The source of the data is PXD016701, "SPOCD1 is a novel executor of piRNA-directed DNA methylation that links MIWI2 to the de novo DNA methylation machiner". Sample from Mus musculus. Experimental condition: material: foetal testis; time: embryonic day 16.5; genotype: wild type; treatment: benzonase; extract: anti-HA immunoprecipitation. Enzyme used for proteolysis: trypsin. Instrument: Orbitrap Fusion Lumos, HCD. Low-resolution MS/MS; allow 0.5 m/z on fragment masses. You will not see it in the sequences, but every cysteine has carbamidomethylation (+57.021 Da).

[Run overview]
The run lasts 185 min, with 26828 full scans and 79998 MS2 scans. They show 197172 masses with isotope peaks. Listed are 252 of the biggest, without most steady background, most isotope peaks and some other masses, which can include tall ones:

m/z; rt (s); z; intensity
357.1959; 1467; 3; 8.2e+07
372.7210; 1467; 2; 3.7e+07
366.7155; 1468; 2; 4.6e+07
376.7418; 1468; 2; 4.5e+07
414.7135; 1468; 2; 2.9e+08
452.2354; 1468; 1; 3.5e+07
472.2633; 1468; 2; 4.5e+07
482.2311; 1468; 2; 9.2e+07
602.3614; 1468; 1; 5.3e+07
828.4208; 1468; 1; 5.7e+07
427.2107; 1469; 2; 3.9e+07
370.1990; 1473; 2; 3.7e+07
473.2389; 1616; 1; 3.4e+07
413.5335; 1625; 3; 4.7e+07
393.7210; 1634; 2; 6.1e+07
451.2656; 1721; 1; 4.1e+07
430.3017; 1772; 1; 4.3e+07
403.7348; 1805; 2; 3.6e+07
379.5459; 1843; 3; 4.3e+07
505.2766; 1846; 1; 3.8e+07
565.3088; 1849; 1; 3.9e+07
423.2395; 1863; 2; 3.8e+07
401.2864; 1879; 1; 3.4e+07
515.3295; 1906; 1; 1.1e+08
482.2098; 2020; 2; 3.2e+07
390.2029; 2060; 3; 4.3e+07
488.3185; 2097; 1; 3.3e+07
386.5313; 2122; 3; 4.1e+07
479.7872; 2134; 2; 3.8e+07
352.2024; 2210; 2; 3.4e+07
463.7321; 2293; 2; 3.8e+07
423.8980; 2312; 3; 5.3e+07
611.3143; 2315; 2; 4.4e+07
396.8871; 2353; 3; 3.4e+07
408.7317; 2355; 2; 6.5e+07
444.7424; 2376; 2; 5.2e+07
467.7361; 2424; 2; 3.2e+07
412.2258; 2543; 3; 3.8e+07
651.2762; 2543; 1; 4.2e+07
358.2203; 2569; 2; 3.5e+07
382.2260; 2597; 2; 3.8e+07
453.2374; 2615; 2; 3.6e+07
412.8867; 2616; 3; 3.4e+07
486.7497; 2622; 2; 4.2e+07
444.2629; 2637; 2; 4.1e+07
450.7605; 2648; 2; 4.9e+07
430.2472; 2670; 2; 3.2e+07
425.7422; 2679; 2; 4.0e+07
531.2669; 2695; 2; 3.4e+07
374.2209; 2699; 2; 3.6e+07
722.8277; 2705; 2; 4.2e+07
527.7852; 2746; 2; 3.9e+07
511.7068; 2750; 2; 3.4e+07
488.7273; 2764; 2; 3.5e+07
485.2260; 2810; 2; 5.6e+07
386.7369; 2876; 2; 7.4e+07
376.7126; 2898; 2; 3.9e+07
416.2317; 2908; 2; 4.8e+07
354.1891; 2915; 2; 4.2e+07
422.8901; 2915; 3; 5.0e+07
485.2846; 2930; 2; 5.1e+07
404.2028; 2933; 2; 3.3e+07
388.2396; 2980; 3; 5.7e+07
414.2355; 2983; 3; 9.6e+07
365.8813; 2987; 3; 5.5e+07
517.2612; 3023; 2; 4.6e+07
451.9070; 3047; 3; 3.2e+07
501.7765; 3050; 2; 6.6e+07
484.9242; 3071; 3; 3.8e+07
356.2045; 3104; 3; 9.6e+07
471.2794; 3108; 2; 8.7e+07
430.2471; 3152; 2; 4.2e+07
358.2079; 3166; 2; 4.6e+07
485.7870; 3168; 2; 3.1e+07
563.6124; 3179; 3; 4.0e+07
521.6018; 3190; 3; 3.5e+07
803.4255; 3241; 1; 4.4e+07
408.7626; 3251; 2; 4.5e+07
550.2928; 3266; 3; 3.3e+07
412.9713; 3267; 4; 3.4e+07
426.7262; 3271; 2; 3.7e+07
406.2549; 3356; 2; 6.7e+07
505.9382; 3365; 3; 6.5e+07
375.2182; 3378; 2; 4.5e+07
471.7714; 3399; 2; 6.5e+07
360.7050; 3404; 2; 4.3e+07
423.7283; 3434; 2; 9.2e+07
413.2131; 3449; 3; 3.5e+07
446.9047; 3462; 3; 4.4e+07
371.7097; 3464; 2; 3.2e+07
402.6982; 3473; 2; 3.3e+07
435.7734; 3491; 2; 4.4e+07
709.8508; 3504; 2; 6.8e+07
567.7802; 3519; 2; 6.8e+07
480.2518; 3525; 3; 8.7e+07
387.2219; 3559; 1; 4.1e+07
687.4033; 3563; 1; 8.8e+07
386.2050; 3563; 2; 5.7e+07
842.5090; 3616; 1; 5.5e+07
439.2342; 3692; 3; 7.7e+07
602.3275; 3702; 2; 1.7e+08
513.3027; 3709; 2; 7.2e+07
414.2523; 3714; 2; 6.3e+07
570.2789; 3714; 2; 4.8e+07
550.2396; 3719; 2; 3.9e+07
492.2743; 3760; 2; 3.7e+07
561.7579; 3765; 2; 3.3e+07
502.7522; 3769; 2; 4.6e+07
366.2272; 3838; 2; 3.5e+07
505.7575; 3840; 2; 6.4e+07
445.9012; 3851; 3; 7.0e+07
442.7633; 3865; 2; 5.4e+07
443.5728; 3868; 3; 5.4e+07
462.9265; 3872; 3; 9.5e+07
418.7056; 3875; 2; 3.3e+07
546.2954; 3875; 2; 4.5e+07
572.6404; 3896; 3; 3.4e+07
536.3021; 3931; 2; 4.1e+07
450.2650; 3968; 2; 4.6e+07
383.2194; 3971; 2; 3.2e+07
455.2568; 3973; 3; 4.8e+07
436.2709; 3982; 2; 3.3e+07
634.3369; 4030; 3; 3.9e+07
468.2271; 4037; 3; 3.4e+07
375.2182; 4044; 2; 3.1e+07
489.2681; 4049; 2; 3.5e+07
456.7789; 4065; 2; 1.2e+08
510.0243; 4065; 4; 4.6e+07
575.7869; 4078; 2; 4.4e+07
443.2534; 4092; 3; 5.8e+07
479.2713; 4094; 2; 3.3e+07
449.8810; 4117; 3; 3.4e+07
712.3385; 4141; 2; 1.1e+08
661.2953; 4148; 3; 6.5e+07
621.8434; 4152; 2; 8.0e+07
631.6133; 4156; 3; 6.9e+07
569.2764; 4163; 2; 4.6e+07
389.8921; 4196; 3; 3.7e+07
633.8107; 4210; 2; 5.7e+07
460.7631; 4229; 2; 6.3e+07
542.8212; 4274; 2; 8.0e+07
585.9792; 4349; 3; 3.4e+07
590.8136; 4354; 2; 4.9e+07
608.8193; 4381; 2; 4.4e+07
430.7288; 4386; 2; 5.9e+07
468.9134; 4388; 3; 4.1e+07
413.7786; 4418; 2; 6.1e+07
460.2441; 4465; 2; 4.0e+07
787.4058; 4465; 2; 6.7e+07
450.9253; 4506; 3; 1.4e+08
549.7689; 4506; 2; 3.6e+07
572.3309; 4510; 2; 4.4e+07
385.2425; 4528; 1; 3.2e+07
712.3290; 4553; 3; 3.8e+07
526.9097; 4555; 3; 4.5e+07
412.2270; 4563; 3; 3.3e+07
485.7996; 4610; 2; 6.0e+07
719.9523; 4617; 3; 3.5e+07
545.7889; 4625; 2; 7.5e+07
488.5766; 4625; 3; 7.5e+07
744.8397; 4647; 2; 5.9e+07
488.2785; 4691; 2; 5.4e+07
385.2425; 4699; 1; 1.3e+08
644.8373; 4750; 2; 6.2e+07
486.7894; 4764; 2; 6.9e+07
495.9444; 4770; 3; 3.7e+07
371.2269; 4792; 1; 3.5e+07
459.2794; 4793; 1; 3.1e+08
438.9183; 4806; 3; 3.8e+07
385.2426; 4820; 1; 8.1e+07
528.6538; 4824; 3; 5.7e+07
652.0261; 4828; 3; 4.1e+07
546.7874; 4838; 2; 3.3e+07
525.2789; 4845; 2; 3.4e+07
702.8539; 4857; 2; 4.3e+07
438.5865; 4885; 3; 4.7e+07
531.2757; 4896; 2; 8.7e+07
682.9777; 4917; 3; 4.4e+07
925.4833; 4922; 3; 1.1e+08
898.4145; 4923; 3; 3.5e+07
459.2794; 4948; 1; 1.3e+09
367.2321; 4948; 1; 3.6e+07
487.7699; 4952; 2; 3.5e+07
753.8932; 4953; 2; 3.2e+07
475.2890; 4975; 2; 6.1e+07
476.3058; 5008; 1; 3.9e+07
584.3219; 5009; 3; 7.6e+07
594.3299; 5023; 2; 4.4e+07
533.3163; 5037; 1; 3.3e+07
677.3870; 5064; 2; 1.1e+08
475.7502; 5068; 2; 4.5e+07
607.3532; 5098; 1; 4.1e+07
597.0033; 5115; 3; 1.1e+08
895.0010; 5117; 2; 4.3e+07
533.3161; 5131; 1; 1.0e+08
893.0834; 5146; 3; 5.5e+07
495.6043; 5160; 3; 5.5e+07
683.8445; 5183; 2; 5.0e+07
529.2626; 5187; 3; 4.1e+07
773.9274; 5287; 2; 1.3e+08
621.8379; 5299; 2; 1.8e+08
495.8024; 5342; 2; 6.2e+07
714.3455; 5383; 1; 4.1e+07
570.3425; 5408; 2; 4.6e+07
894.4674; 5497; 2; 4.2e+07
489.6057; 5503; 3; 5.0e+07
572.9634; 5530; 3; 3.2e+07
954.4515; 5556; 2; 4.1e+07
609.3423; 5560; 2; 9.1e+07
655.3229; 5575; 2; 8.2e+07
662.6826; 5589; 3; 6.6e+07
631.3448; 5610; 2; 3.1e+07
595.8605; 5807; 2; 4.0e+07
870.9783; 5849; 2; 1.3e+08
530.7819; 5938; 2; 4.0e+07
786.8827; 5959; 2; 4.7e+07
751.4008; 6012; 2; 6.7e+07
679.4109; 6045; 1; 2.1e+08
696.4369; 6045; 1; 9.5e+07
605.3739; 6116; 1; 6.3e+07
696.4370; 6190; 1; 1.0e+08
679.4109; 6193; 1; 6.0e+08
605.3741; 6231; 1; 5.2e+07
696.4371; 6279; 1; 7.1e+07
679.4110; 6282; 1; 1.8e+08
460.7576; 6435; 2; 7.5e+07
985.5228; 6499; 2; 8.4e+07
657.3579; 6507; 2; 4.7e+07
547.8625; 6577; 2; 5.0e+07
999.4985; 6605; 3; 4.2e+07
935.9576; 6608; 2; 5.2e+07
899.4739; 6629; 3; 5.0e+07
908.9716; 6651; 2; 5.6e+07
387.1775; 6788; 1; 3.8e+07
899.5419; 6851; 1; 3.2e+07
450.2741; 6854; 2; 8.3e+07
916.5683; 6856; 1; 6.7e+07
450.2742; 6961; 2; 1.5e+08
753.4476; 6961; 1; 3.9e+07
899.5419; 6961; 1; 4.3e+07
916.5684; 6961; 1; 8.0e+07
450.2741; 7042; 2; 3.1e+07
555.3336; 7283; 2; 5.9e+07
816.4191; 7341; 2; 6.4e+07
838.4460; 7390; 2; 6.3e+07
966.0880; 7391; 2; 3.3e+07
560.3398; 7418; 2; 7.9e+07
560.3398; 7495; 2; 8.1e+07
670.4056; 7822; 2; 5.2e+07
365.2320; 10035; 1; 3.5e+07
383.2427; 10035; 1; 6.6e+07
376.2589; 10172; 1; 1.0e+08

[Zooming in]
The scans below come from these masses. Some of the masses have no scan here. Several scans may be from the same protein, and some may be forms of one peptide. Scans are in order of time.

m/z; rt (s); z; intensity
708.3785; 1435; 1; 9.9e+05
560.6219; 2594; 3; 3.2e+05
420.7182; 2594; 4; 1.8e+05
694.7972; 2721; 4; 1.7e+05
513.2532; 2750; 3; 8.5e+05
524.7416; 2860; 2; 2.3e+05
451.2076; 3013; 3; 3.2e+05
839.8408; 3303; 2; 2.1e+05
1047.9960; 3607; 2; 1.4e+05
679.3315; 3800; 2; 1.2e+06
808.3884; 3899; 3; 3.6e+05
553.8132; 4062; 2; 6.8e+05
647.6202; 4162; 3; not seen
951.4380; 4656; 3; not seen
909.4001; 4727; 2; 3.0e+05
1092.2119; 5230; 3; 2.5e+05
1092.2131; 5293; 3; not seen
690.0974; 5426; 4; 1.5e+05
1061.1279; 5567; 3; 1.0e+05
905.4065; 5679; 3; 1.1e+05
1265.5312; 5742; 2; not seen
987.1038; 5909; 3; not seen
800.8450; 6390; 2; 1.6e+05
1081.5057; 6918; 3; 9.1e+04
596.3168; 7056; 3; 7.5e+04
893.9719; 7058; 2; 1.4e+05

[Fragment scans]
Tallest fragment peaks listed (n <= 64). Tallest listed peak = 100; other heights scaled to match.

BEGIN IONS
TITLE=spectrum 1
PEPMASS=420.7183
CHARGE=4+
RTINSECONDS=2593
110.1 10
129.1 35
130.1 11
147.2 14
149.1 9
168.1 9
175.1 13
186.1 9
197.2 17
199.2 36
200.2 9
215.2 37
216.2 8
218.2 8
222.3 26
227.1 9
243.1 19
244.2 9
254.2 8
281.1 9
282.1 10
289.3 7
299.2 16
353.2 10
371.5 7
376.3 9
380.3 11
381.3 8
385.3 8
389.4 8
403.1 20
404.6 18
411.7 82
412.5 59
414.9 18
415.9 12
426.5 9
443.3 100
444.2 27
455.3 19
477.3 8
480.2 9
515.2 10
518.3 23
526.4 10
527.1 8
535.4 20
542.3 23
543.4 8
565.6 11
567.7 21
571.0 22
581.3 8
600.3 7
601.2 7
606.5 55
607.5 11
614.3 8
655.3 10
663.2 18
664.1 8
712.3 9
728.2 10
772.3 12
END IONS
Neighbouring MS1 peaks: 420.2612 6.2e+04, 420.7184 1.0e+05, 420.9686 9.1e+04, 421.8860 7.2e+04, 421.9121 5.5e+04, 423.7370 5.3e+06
What it could be:
- IIEIAACHSAHTSAAK, 99%
Peak labels: y1 (147.2) | y2 (218.2) | y3 (289.3) | y4 (376.3) | y5 (477.3) | y6 (614.3) | y8 (772.3) | y10^2+ (535.4) | y11^2+ (571.0) | y12^2+ (606.5) | y13^2+ (663.2) | b2 (227.1) | y1-H2O (129.1) | a2 (199.2) | imm. H (110.1)

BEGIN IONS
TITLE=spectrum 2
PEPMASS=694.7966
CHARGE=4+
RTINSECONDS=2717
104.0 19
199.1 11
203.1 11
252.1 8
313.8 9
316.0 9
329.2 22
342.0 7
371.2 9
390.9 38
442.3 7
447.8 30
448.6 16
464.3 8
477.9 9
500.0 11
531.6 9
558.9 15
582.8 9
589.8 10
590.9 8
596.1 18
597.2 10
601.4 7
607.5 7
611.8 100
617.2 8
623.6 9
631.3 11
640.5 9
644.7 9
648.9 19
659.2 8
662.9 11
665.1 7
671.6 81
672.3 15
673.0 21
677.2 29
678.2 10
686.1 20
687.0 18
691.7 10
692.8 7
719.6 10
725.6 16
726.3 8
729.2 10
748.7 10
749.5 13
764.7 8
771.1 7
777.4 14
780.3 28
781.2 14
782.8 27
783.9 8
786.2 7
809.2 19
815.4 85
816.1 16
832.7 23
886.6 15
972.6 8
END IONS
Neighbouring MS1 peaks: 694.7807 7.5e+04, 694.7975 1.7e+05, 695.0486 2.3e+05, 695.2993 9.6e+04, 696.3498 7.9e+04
What it could be:
- DSMPTATEGDDEADPKAGHAPGGHCPR, 99%
Peak labels: y5^2+ (313.8) | y6^2+ (342.0) | y7 (780.3) | y7^2+ (390.9) | y11^2+ (558.9) | y13^2+ (671.6) | y14^2+ (729.2) | y15^2+ (764.7) | y19^2+ (972.6) | y19^3+ (648.9) | y21^3+ (725.6) | b2 (203.1) | y24^3+ or b8-H2O (815.4) | imm. M (104.0) | y7 isotope (781.2)

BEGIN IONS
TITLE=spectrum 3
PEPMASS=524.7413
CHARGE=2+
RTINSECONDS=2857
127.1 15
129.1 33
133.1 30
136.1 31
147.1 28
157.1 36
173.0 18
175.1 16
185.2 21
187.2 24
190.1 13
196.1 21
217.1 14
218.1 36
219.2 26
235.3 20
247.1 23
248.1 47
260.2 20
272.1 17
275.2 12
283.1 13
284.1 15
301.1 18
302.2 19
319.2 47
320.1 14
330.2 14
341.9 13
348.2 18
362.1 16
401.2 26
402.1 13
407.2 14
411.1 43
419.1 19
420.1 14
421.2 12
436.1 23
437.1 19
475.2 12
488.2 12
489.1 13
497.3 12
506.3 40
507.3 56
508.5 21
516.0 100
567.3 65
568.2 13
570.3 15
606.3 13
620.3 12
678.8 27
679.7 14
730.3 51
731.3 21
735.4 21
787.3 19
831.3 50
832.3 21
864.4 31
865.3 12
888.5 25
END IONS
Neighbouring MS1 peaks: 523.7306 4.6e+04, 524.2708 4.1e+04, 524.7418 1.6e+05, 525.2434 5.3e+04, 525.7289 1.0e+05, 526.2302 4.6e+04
What it could be:
- CGTYGVYTK, 99%
Peak labels: y1 (147.1) | y2 (248.1) | y3 (411.1) | y5 (567.3) | y5^2+ (284.1) | y6 (730.3) | y7 (831.3) | y8 (888.5) | b2 (218.1) | b3 (319.2) | y1-H2O (129.1) | b3-H2O (301.1) | a1 (133.1) | a2 (190.1) | precursor-H2O^2+ (516.0) | imm. Y (136.1) | y5 isotope (568.2) | y6 isotope (731.3) | y7 isotope (832.3)

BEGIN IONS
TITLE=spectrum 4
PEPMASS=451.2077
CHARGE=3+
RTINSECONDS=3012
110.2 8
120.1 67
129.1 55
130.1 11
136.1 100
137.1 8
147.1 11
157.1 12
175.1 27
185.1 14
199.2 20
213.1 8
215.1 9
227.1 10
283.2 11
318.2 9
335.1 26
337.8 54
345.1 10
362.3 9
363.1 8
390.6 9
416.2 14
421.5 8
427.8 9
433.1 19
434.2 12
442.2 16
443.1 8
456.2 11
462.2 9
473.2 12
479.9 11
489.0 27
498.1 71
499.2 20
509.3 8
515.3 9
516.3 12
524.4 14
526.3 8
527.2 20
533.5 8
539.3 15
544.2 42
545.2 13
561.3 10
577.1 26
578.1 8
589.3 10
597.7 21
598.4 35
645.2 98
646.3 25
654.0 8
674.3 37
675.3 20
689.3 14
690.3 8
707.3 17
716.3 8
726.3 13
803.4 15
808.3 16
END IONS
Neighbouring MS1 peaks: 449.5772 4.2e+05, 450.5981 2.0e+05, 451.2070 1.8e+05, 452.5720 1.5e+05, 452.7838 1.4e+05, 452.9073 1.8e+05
What it could be:
- KSEQAYFYCR, 99%
Peak labels: y1 (175.1) | y2 (335.1) | y3 (498.1) | y4 (645.2) | y5 (808.3) | b3 (345.1) | b4 (473.2) | b5 (544.2) | b6 (707.3) | b7^2+ (427.8) | b8^2+ (509.3) | b9^2+ (589.3) | b5-H2O (526.3) | b6-H2O (689.3) | imm. F (120.1) | imm. Y (136.1) | y3 isotope (499.2) | b5 isotope (545.2) | y4 isotope (646.3) | b6-H2O isotope (690.3)

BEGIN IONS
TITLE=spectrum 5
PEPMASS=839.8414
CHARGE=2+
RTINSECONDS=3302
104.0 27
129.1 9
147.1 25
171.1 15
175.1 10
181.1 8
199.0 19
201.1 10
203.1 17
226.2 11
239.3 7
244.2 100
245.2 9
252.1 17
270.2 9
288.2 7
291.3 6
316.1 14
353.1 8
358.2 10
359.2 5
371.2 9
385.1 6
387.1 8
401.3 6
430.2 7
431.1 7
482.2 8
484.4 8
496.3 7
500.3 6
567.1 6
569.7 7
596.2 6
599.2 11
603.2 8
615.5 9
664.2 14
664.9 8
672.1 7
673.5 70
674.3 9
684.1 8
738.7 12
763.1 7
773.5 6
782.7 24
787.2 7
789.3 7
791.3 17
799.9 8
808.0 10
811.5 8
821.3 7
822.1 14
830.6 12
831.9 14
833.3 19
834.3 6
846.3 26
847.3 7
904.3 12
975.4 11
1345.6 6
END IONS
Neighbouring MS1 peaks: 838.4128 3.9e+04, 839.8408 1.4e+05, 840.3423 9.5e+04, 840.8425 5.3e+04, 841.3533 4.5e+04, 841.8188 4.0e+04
What it could be:
- DSMPTATEGDDEADPK, 99%
Peak labels: y1 (147.1) | y2 (244.2) | y3 (359.2) | y4 (430.2) | y6 (674.3) | y7 (789.3) | y8 (846.3) | y9 (975.4) | y13 (1345.6) | y13^2+ (673.5) | y14^2+ (738.7) | b2 (203.1) | b6 (603.2) | b8 (833.3) | y1-H2O (129.1) | y2-H2O (226.2) | y15-H2O^2+ (773.5) | b3-H2O (316.1) | a2 (175.1) | precursor-H2O^2+ (830.6) | imm. M (104.0) | b8 isotope (834.3) | y8 isotope (847.3)

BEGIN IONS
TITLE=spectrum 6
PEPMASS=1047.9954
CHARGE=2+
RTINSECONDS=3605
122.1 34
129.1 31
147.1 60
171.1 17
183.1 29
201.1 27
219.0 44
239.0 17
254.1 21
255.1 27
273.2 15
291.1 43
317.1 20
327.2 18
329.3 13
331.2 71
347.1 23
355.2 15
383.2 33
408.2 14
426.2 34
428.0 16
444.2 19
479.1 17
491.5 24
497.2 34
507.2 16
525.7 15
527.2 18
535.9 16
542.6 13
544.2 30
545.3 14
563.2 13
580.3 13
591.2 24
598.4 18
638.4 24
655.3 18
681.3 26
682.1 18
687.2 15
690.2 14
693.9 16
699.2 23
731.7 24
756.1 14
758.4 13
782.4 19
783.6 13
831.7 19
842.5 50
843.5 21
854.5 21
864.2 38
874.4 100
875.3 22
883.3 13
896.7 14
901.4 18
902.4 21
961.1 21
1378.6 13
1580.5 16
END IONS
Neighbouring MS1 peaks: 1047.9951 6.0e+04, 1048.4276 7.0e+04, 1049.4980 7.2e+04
What it could be:
- ATVTAATTTTGSASPGEMEPSK, 90%
Peak labels: y1 (147.1) | y3 (331.2) | y5 (591.2) | y8 (874.4) | y14 (1378.6) | y16 (1580.5) | b5 (444.2) | y1-H2O (129.1) | b3-H2O (254.1) | b4-H2O (355.2) | b5-H2O (426.2) | b6-H2O (497.2) | b7-H2O (598.4) | b8-H2O (699.2) | b10-H2O (901.4) | y8 isotope (875.3)

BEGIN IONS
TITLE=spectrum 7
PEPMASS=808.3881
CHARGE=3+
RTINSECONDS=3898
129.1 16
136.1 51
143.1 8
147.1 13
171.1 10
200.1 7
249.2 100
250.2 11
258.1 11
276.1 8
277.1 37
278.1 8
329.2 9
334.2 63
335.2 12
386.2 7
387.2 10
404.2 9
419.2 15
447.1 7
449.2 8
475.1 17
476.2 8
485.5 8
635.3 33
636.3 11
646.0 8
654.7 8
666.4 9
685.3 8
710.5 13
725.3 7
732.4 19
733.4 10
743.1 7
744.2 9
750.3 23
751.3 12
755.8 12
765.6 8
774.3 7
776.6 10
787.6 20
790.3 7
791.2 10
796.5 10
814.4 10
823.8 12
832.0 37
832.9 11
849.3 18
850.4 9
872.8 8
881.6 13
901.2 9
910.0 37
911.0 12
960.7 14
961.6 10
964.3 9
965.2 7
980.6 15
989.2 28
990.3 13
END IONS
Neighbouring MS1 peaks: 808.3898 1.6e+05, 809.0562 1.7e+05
What it could be:
- LYGLGTGVAQKQNEDVDCAQEK, 99%
Peak labels: y1 (147.1) | y2 (276.1) | y3 (404.2) | y4 (475.1) | y5 (635.3) | y6 (750.3) | y7 (849.3) | y8 (964.3) | y13^2+ (796.5) | y14^2+ (832.0) | y15^2+ (881.6) | y16^2+ (910.0) | y18^2+ (989.2) | b2 (277.1) | b3 (334.2) | b4 (447.1) | y1-H2O (129.1) | y2-H2O (258.1) | y3-H2O (386.2) | y3-NH3 (387.2) | b9-H2O (814.4) | a2 (249.2) | y12^2+ or y6-H2O (732.4) | imm. Y (136.1) | y5 isotope (636.3) | y6 isotope (751.3) | y7 isotope (850.4)

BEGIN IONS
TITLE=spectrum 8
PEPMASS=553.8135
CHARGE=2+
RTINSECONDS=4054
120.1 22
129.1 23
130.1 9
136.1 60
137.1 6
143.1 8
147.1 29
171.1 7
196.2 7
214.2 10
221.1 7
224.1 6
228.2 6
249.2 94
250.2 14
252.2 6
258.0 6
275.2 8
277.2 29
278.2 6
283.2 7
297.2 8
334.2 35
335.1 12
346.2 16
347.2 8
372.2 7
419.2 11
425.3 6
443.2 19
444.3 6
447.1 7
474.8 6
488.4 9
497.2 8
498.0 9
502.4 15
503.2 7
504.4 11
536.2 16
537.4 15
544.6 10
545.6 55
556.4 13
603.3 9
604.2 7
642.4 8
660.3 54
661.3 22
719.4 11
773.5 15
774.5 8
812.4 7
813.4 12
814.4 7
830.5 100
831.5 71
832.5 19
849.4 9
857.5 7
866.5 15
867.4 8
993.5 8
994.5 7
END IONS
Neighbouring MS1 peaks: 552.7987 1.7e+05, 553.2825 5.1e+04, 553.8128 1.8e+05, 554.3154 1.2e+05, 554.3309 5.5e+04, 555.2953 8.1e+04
Compared with scan 7, the neutral mass is about 1316.53 Da lighter. Shared peaks include scan 7's b2, b3 and y1.
What it could be:
- LYGLGTGVAQK, 99%
Peak labels: y1 (147.1) | y2 (275.2) | y3 (346.2) | y5 (502.4) | y6 (603.3) | y7 (660.3) | y8 (773.5) | y9 (830.5) | y10 (993.5) | y10^2+ (497.2) | b2 (277.2) | b3 (334.2) | b5 (504.4) | b9 (832.5) | y1-H2O (129.1) | y7-H2O (642.4) | y9-H2O (812.4) | y9-NH3 (813.4) | a2 (249.2) | a4 (419.2) | precursor-H2O^2+ (544.6) | imm. Y (136.1) | y7 isotope (661.3) | y8 isotope (774.5)

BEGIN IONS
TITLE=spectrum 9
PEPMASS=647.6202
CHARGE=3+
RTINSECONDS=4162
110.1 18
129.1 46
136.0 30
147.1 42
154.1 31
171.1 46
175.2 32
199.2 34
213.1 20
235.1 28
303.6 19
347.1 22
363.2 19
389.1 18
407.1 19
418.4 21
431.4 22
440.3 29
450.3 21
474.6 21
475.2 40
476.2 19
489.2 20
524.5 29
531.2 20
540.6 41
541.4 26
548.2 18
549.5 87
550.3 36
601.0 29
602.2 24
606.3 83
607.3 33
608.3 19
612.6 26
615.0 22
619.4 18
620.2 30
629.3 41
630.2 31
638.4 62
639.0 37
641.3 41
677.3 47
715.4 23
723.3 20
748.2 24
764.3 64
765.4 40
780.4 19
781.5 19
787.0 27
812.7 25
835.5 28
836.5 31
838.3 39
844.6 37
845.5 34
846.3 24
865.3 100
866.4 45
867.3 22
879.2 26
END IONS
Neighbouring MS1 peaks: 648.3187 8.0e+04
What it could be:
- SM(ox)QMFHTPVTSAMQGDR with an M+1 precursor, 90%
- SMQM(ox)FHTPVTSAMQGDR with an M+1 precursor, 5%
The doubt is over which residue is modified.
Peak labels (best match): y1 (175.2) | y3 (347.1) | y4 (475.2) | y5 (606.3) | y6 (677.3) | y7 (764.3) | y8 (865.3) | y10^2+ (531.2) | b2 (235.1) | b3 (363.2) | b7 (879.2) | b7^2+ (440.3) | imm. H (110.1) | y5 isotope (607.3) | y7 isotope (765.4) | y8 isotope (866.4)

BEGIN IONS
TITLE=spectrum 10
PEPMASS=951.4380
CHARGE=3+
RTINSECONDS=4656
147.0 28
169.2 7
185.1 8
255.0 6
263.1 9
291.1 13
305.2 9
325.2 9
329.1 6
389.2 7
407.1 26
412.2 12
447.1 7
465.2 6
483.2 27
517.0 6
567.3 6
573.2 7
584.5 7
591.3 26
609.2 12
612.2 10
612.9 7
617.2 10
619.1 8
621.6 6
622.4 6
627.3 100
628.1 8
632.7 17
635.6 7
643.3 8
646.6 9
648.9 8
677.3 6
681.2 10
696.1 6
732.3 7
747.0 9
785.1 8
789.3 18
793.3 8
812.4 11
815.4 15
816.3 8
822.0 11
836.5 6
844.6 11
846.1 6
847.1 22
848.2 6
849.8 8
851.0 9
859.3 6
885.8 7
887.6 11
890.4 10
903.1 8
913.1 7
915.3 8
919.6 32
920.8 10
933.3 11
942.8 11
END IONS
What it could be:
- SPVQSIDYTGDEVQVTTTDGMGHSAQK with an M+1 precursor, 65%
Peak labels: y1 (147.0) | y6 (627.3) | y8 (815.4) | y12^2+ (617.2) | y22^3+ (785.1) | b2 (185.1) | b4 (412.2) | b6 (612.2) | b8 (890.4) | y3-NH3 (329.1) | y6 isotope (628.1) | y8 isotope (816.3)

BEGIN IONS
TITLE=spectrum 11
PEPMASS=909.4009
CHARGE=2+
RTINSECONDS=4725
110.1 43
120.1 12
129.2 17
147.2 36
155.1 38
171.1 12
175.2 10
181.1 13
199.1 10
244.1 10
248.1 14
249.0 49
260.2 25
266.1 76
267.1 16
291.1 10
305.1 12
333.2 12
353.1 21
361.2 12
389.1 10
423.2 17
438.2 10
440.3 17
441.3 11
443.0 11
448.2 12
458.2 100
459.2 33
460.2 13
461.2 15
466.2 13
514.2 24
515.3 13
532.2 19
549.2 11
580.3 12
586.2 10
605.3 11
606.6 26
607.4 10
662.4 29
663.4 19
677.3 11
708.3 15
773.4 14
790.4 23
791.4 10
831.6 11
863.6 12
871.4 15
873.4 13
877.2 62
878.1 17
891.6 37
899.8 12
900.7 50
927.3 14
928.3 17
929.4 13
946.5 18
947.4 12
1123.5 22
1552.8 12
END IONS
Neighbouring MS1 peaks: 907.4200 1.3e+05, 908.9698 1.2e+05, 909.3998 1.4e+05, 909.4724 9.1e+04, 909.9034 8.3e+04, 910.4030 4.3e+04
What it could be:
- AGCTAAYPVCFASASER, 99%
Peak labels: y1 (175.2) | y5 (549.2) | y8 (927.3) | y10 (1123.5) | b2 (129.2) | b5 (461.2) | b6 (532.2) | b9 (891.6) | b5-H2O (443.0) | b6-H2O (514.2) | b7-H2O (677.3) | b9-H2O (873.4) | precursor-H2O^2+ (900.7) | imm. F (120.1)

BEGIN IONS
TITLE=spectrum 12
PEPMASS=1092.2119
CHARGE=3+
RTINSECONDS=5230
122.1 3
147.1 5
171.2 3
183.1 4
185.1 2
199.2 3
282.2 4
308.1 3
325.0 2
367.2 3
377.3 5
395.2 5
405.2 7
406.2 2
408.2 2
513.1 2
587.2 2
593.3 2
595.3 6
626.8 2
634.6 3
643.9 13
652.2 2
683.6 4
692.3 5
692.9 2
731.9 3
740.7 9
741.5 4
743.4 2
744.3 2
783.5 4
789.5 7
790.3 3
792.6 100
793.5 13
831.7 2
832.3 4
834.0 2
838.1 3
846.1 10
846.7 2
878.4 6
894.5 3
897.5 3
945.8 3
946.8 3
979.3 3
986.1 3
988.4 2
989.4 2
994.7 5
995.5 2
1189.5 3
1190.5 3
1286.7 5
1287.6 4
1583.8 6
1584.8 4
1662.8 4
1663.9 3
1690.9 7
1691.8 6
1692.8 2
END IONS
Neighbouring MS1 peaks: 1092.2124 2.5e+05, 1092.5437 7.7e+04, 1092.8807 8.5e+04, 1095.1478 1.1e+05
What it could be:
- KVWLGETSSAYGGGAPLLSNTFAAGFMWLDK, 90%
Peak labels: y1 (147.1) | y5 (692.3) | y11 (1286.7) | y11^2+ (643.9) | b9 (988.4) | b17^2+ (838.1) | b18^2+ (894.5) | y7-H2O (878.4) | y14-NH3 (1583.8) | y11 isotope (1287.6) | y14-NH3 isotope (1584.8)

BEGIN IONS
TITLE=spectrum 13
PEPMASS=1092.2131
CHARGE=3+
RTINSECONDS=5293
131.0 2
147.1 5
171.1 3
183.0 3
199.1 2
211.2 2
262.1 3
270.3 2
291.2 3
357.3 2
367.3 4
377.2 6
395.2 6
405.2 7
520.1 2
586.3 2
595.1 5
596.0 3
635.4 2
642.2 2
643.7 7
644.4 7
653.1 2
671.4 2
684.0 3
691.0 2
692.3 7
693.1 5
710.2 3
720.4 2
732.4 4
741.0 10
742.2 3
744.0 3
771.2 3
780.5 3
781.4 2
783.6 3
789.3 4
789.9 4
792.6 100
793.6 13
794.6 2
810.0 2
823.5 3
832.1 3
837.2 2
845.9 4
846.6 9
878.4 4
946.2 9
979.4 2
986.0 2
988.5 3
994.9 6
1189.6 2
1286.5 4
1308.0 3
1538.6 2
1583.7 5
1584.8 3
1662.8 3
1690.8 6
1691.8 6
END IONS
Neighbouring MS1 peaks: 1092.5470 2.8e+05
Same precursor as scan 12. Recurring here: scan 12's b9, y1, y5 and y11.
What it could be:
- KVWLGETSSAYGGGAPLLSNTFAAGFMWLDK, 90%
Peak labels: y1 (147.1) | y2 (262.1) | y5 (692.3) | y11 (1286.5) | b9 (988.5) | y7-H2O (878.4) | y14-NH3 (1583.7) | y14-NH3 isotope (1584.8)

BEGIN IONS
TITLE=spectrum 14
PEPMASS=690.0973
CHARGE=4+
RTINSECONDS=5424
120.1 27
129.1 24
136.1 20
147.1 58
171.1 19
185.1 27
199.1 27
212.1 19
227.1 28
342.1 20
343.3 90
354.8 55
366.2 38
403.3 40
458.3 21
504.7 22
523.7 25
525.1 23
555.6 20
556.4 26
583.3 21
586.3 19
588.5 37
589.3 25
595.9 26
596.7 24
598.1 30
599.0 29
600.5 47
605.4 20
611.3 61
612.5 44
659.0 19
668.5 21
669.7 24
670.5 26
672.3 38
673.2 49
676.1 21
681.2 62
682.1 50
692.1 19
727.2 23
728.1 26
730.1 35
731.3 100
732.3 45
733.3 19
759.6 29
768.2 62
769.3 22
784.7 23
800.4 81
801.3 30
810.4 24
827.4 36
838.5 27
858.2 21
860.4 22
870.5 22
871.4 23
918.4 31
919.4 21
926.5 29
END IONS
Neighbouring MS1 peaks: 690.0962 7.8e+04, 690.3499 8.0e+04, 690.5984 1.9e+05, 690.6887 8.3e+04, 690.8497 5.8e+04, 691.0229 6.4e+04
What it could be:
- EDDPNTRTNFDNDIALVQLKDPVK, 99%
Peak labels: y1 (147.1) | y3 (343.3) | y4 (458.3) | y5 (586.3) | y7 (827.4) | y8 (926.5) | y13^2+ (727.2) | y14^2+ (784.7) | y15^2+ (858.2) | y19^3+ (730.1) | y21^3+ (800.4) | b6 (672.3) | b10^2+ (595.9) | b15^2+ (860.4) | y1-H2O (129.1) | b2-H2O (227.1) | b3-H2O (342.1) | b13^2+ or y20^3+ (768.2) | b7-H2O or y7-NH3 (810.4) | imm. F (120.1)

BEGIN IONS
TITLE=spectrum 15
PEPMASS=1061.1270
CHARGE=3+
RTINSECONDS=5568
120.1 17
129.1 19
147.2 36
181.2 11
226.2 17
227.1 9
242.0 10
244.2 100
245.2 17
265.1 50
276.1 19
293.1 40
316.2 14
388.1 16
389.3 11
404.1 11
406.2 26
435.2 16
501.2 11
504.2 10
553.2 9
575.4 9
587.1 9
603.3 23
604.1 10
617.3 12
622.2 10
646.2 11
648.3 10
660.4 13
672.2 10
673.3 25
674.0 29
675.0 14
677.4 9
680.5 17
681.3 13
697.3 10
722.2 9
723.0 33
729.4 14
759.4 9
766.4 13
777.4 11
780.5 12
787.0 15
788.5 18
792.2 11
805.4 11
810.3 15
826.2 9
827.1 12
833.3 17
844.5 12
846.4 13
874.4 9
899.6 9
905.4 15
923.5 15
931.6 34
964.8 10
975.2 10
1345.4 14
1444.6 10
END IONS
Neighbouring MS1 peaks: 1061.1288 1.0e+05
What it could be:
- EYLFQEQYLCKDSMPTATEGDDEADPK with an M+1 precursor, 90%
Peak labels: y1 (147.2) | y2 (244.2) | y8 (846.4) | y13 (1345.4) | y13^2+ (673.3) | y25^2+ (1444.6) | b2 (293.1) | b3 (406.2) | b4 (553.2) | b6 (810.3) | y1-H2O (129.1) | b3-H2O (388.1) | b6-H2O (792.2) | a2 (265.1) | y9 or y18-H2O^2+ (975.2) | imm. F (120.1)

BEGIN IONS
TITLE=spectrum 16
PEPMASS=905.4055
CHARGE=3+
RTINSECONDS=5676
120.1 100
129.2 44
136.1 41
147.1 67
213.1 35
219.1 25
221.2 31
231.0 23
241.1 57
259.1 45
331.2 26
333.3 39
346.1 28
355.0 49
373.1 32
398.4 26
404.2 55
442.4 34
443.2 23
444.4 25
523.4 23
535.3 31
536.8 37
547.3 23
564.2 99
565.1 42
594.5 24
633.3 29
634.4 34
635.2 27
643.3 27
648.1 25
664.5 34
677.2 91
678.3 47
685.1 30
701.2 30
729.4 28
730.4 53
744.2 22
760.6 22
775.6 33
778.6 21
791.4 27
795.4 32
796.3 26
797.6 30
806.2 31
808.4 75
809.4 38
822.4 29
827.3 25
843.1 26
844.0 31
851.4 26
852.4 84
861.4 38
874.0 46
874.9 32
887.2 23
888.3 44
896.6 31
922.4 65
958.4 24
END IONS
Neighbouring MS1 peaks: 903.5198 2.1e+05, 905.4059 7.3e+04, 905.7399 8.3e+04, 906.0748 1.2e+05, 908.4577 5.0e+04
What it could be:
- EENPTVRPEDYVFTDNMICAGEK, 90%
Peak labels: y1 (147.1) | y3 (333.3) | y4 (404.2) | y5 (564.2) | y6 (677.2) | y7 (808.4) | y8 (922.4) | y11^2+ (643.3) | y15^2+ (896.6) | b2 (259.1) | b3 (373.1) | y7-NH3 (791.4) | b2-H2O (241.1) | imm. F (120.1) | imm. Y (136.1) | y5 isotope (565.1) | y6 isotope (678.3) | y7 isotope (809.4)

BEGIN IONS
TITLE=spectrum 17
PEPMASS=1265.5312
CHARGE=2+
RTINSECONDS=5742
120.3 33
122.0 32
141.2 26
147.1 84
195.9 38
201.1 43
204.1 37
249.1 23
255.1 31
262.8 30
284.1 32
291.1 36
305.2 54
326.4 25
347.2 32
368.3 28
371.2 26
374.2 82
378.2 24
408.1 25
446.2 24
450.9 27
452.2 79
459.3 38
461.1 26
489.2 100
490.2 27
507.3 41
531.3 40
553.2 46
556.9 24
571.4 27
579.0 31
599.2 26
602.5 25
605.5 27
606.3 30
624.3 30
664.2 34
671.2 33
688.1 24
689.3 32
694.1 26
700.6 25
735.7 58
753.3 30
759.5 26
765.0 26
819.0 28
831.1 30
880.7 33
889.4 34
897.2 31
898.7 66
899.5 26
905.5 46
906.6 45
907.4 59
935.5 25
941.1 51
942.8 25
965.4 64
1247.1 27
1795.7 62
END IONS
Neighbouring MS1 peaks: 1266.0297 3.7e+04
What it could be:
- EDFDVEPADSEGNCPDSLTFASK, 90%
Peak labels: y1 (147.1) | y3 (305.2) | y4 (452.2) | y5 (553.2) | y7 (753.3) | y9 (965.4) | y17 (1795.7) | y17^2+ (898.7) | b4 (507.3) | b5 (606.3) | b3-H2O (374.2) | b4-H2O (489.2) | imm. F (120.3) | b4-H2O isotope (490.2)

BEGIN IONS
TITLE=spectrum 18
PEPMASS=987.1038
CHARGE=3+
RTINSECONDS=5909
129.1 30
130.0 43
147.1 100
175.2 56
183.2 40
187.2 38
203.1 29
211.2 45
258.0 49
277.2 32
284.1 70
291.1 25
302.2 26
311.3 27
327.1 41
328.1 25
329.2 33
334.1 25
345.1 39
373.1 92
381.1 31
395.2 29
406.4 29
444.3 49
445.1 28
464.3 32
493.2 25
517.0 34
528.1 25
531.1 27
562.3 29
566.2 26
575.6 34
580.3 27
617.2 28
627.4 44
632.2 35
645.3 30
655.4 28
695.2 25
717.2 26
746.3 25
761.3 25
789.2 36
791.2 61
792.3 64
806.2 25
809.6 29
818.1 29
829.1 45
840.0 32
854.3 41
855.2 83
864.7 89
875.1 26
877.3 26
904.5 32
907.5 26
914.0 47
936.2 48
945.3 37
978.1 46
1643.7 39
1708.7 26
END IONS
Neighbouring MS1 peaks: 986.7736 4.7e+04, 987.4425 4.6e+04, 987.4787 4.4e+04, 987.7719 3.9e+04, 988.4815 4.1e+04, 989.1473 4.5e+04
What it could be:
- DSVAAPLLSAYYPDCVGM(ox)SPSCTSTHR with an M+1 precursor, 90%
Peak labels: y1 (175.2) | y6 (761.3) | y6^2+ (381.1) | y8 (945.3) | y14^2+ (806.2) | y16^2+ (936.2) | b2 (203.1) | b3 (302.2) | b4 (373.1) | b5 (444.3) | y3-H2O (395.2) | b3-H2O (284.1) | b10-H2O (907.5) | y15^2+ or b9 (854.3)

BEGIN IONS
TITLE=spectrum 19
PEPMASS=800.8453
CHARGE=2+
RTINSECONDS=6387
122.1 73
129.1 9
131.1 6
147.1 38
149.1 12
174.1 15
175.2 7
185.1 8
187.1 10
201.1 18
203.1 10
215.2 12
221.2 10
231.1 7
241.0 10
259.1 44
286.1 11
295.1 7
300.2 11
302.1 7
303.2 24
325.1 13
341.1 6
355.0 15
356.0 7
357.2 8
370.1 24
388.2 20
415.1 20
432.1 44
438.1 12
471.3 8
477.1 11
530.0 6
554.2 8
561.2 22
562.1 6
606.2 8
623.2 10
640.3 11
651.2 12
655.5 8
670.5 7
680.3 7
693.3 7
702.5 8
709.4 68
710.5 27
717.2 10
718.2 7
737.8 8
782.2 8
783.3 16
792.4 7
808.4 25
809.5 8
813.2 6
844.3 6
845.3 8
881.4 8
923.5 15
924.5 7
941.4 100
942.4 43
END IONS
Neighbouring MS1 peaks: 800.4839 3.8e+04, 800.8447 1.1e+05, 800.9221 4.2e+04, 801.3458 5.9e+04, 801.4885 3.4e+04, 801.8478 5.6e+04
What it could be:
- (ac)-MEEEVPGFYGESGK, 99%
Peak labels: y1 (147.1) | y5 (477.1) | y6 (640.3) | y8 (844.3) | y9 (941.4) | y9^2+ (471.3) | b1 (174.1) | b2 (303.2) | b3 (432.1) | b4 (561.2) | y1-H2O (129.1) | y2-NH3 (187.1) | y6-NH3 (623.2) | y9-H2O (923.5) | b4 isotope (562.1) | y9-H2O isotope (924.5) | y9 isotope (942.4)

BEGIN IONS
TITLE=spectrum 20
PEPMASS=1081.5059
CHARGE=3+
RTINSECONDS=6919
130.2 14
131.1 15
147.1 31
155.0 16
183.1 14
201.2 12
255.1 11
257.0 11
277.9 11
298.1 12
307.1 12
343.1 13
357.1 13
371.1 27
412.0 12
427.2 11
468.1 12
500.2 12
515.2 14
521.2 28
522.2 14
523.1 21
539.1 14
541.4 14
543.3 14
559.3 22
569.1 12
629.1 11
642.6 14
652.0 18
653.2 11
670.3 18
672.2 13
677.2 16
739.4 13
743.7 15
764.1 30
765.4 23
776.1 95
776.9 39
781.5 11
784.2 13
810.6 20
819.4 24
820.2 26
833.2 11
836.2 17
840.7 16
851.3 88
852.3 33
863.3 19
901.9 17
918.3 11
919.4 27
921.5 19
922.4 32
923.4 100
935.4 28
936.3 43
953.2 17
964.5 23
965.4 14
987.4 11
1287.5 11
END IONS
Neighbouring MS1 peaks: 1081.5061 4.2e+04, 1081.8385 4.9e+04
What it could be:
- VSPICLPGTSSEYNVSPGDM(ox)GLISGWGSTEK with an M+1 precursor, 80%
- VSPICLPGTSSEYNVSP(ox)GDMGLISGWGSTEK with an M+1 precursor, 10%
The doubt is over which residue is modified.
Peak labels (best match): y1 (147.1) | y5 (521.2) | y8 (851.3) | y9 (964.5) | y15^2+ (776.1) | y16^2+ (819.4) | b6 (670.3) | b18^2+ (923.4) | a7 (739.4) | b5-H2O or y10^2+ (539.1) | y8 isotope (852.3) | y9 isotope (965.4)

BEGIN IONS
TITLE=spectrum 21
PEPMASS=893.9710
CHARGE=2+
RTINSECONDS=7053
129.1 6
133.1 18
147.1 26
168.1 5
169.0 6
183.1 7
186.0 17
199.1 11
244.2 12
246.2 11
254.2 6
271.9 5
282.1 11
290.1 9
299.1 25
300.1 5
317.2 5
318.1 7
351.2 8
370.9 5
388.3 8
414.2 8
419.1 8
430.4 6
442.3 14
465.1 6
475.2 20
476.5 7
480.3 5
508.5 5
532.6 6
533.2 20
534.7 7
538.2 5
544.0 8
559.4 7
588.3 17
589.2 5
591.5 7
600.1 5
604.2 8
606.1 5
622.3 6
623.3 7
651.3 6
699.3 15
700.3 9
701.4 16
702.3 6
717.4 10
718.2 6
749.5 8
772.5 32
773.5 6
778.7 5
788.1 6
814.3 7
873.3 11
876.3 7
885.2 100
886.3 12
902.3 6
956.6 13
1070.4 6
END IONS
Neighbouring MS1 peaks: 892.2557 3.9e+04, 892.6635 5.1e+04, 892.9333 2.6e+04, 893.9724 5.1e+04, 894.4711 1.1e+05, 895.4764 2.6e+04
What it could be:
- QGICEENAIALLSAAVK, 99%
Peak labels: y1 (147.1) | y2 (246.2) | y3 (317.2) | y4 (388.3) | y5 (475.2) | y6 (588.3) | y7 (701.4) | y8 (772.5) | y10 (956.6) | b2 (186.0) | b3 (299.1) | b6 (717.4) | b8 (902.3) | y1-H2O (129.1) | b2-H2O (168.1) | b2-NH3 (169.0) | b3-NH3 (282.1) | b6-H2O (699.3) | b7-NH3 (814.3) | precursor-H2O^2+ (885.2) | y6 isotope (589.2) | y7 isotope (702.3) | y8 isotope (773.5)

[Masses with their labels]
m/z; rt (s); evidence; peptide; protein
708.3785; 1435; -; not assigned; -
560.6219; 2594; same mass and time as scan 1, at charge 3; IIEIAACHSAHTSAAK; Rcbtb2
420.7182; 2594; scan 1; IIEIAACHSAHTSAAK; Rcbtb2
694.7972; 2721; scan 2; DSMPTATEGDDEADPKAGHAPGGHCPR; Eefsec
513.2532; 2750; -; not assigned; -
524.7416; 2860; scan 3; CGTYGVYTK; C1s1
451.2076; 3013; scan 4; KSEQAYFYCR; Defb19
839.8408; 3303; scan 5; DSMPTATEGDDEADPK; Eefsec
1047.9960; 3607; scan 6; ATVTAATTTTGSASPGEMEPSK; Kdm1b
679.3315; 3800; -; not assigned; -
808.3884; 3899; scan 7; LYGLGTGVAQKQNEDVDCAQEK; Cnot8
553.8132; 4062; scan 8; LYGLGTGVAQK; Cnot8
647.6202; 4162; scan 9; SM(ox)QMFHTPVTSAMQGDR with an M+1 precursor (site uncertain); Eefsec
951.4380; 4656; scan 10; SPVQSIDYTGDEVQVTTTDGMGHSAQK with an M+1 precursor (uncertain); Kdm1b, if the peptide is right
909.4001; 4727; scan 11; AGCTAAYPVCFASASER; Kdm1b
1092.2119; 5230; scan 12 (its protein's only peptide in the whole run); KVWLGETSSAYGGGAPLLSNTFAAGFMWLDK; Hpse (rests on one peptide)
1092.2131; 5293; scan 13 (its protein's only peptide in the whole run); KVWLGETSSAYGGGAPLLSNTFAAGFMWLDK; Hpse (rests on one peptide)
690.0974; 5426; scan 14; EDDPNTRTNFDNDIALVQLKDPVK; C1s1
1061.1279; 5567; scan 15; EYLFQEQYLCKDSMPTATEGDDEADPK with an M+1 precursor; Eefsec
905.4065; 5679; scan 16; EENPTVRPEDYVFTDNMICAGEK; C1s1
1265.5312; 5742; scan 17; EDFDVEPADSEGNCPDSLTFASK; C1s1
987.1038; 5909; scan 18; DSVAAPLLSAYYPDCVGM(ox)SPSCTSTHR with an M+1 precursor; Kdm1b
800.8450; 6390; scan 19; (ac)-MEEEVPGFYGESGK; Rcbtb2
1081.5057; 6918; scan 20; VSPICLPGTSSEYNVSPGDM(ox)GLISGWGSTEK with an M+1 precursor (site uncertain); C1s1
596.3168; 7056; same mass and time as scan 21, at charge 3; QGICEENAIALLSAAVK; Rcbtb2
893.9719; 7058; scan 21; QGICEENAIALLSAAVK; Rcbtb2

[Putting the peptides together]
- Scans 1, 19 and 21: 3 peptides of RCC1 and BTB domain-containing protein 2 (Rcbtb2, Q99LJ7). These scans cover residues 1-14, 310-325 and 485-501 of its 551 residues.
- Scans 2, 5, 9 and 15: 4 peptides of Selenocysteine-specific elongation factor (Eefsec, Q9JHW4). These scans cover residues 255-271 and 358-395 of its 583 residues.
- Scans 3, 14, 16, 17 and 20: 5 peptides of Complement C1s-1 subcomponent (C1s1, Q8CG14). These scans cover residues 221-243, 517-540, 545-575, 600-622 and 659-667 of its 688 residues.
- Scans 6, 11 and 18: 3 peptides of Lysine-specific histone demethylase 1B (Kdm1b, Q8CIG3). These scans cover residues 56-72 and 213-261 of its 826 residues. Scan 10 may belong here too.
- Scans 7 and 8: 2 peptides of CCR4-NOT transcription complex subunit 8 (Cnot8, Q9D8X5). These scans cover residues 259-280 of its 292 residues.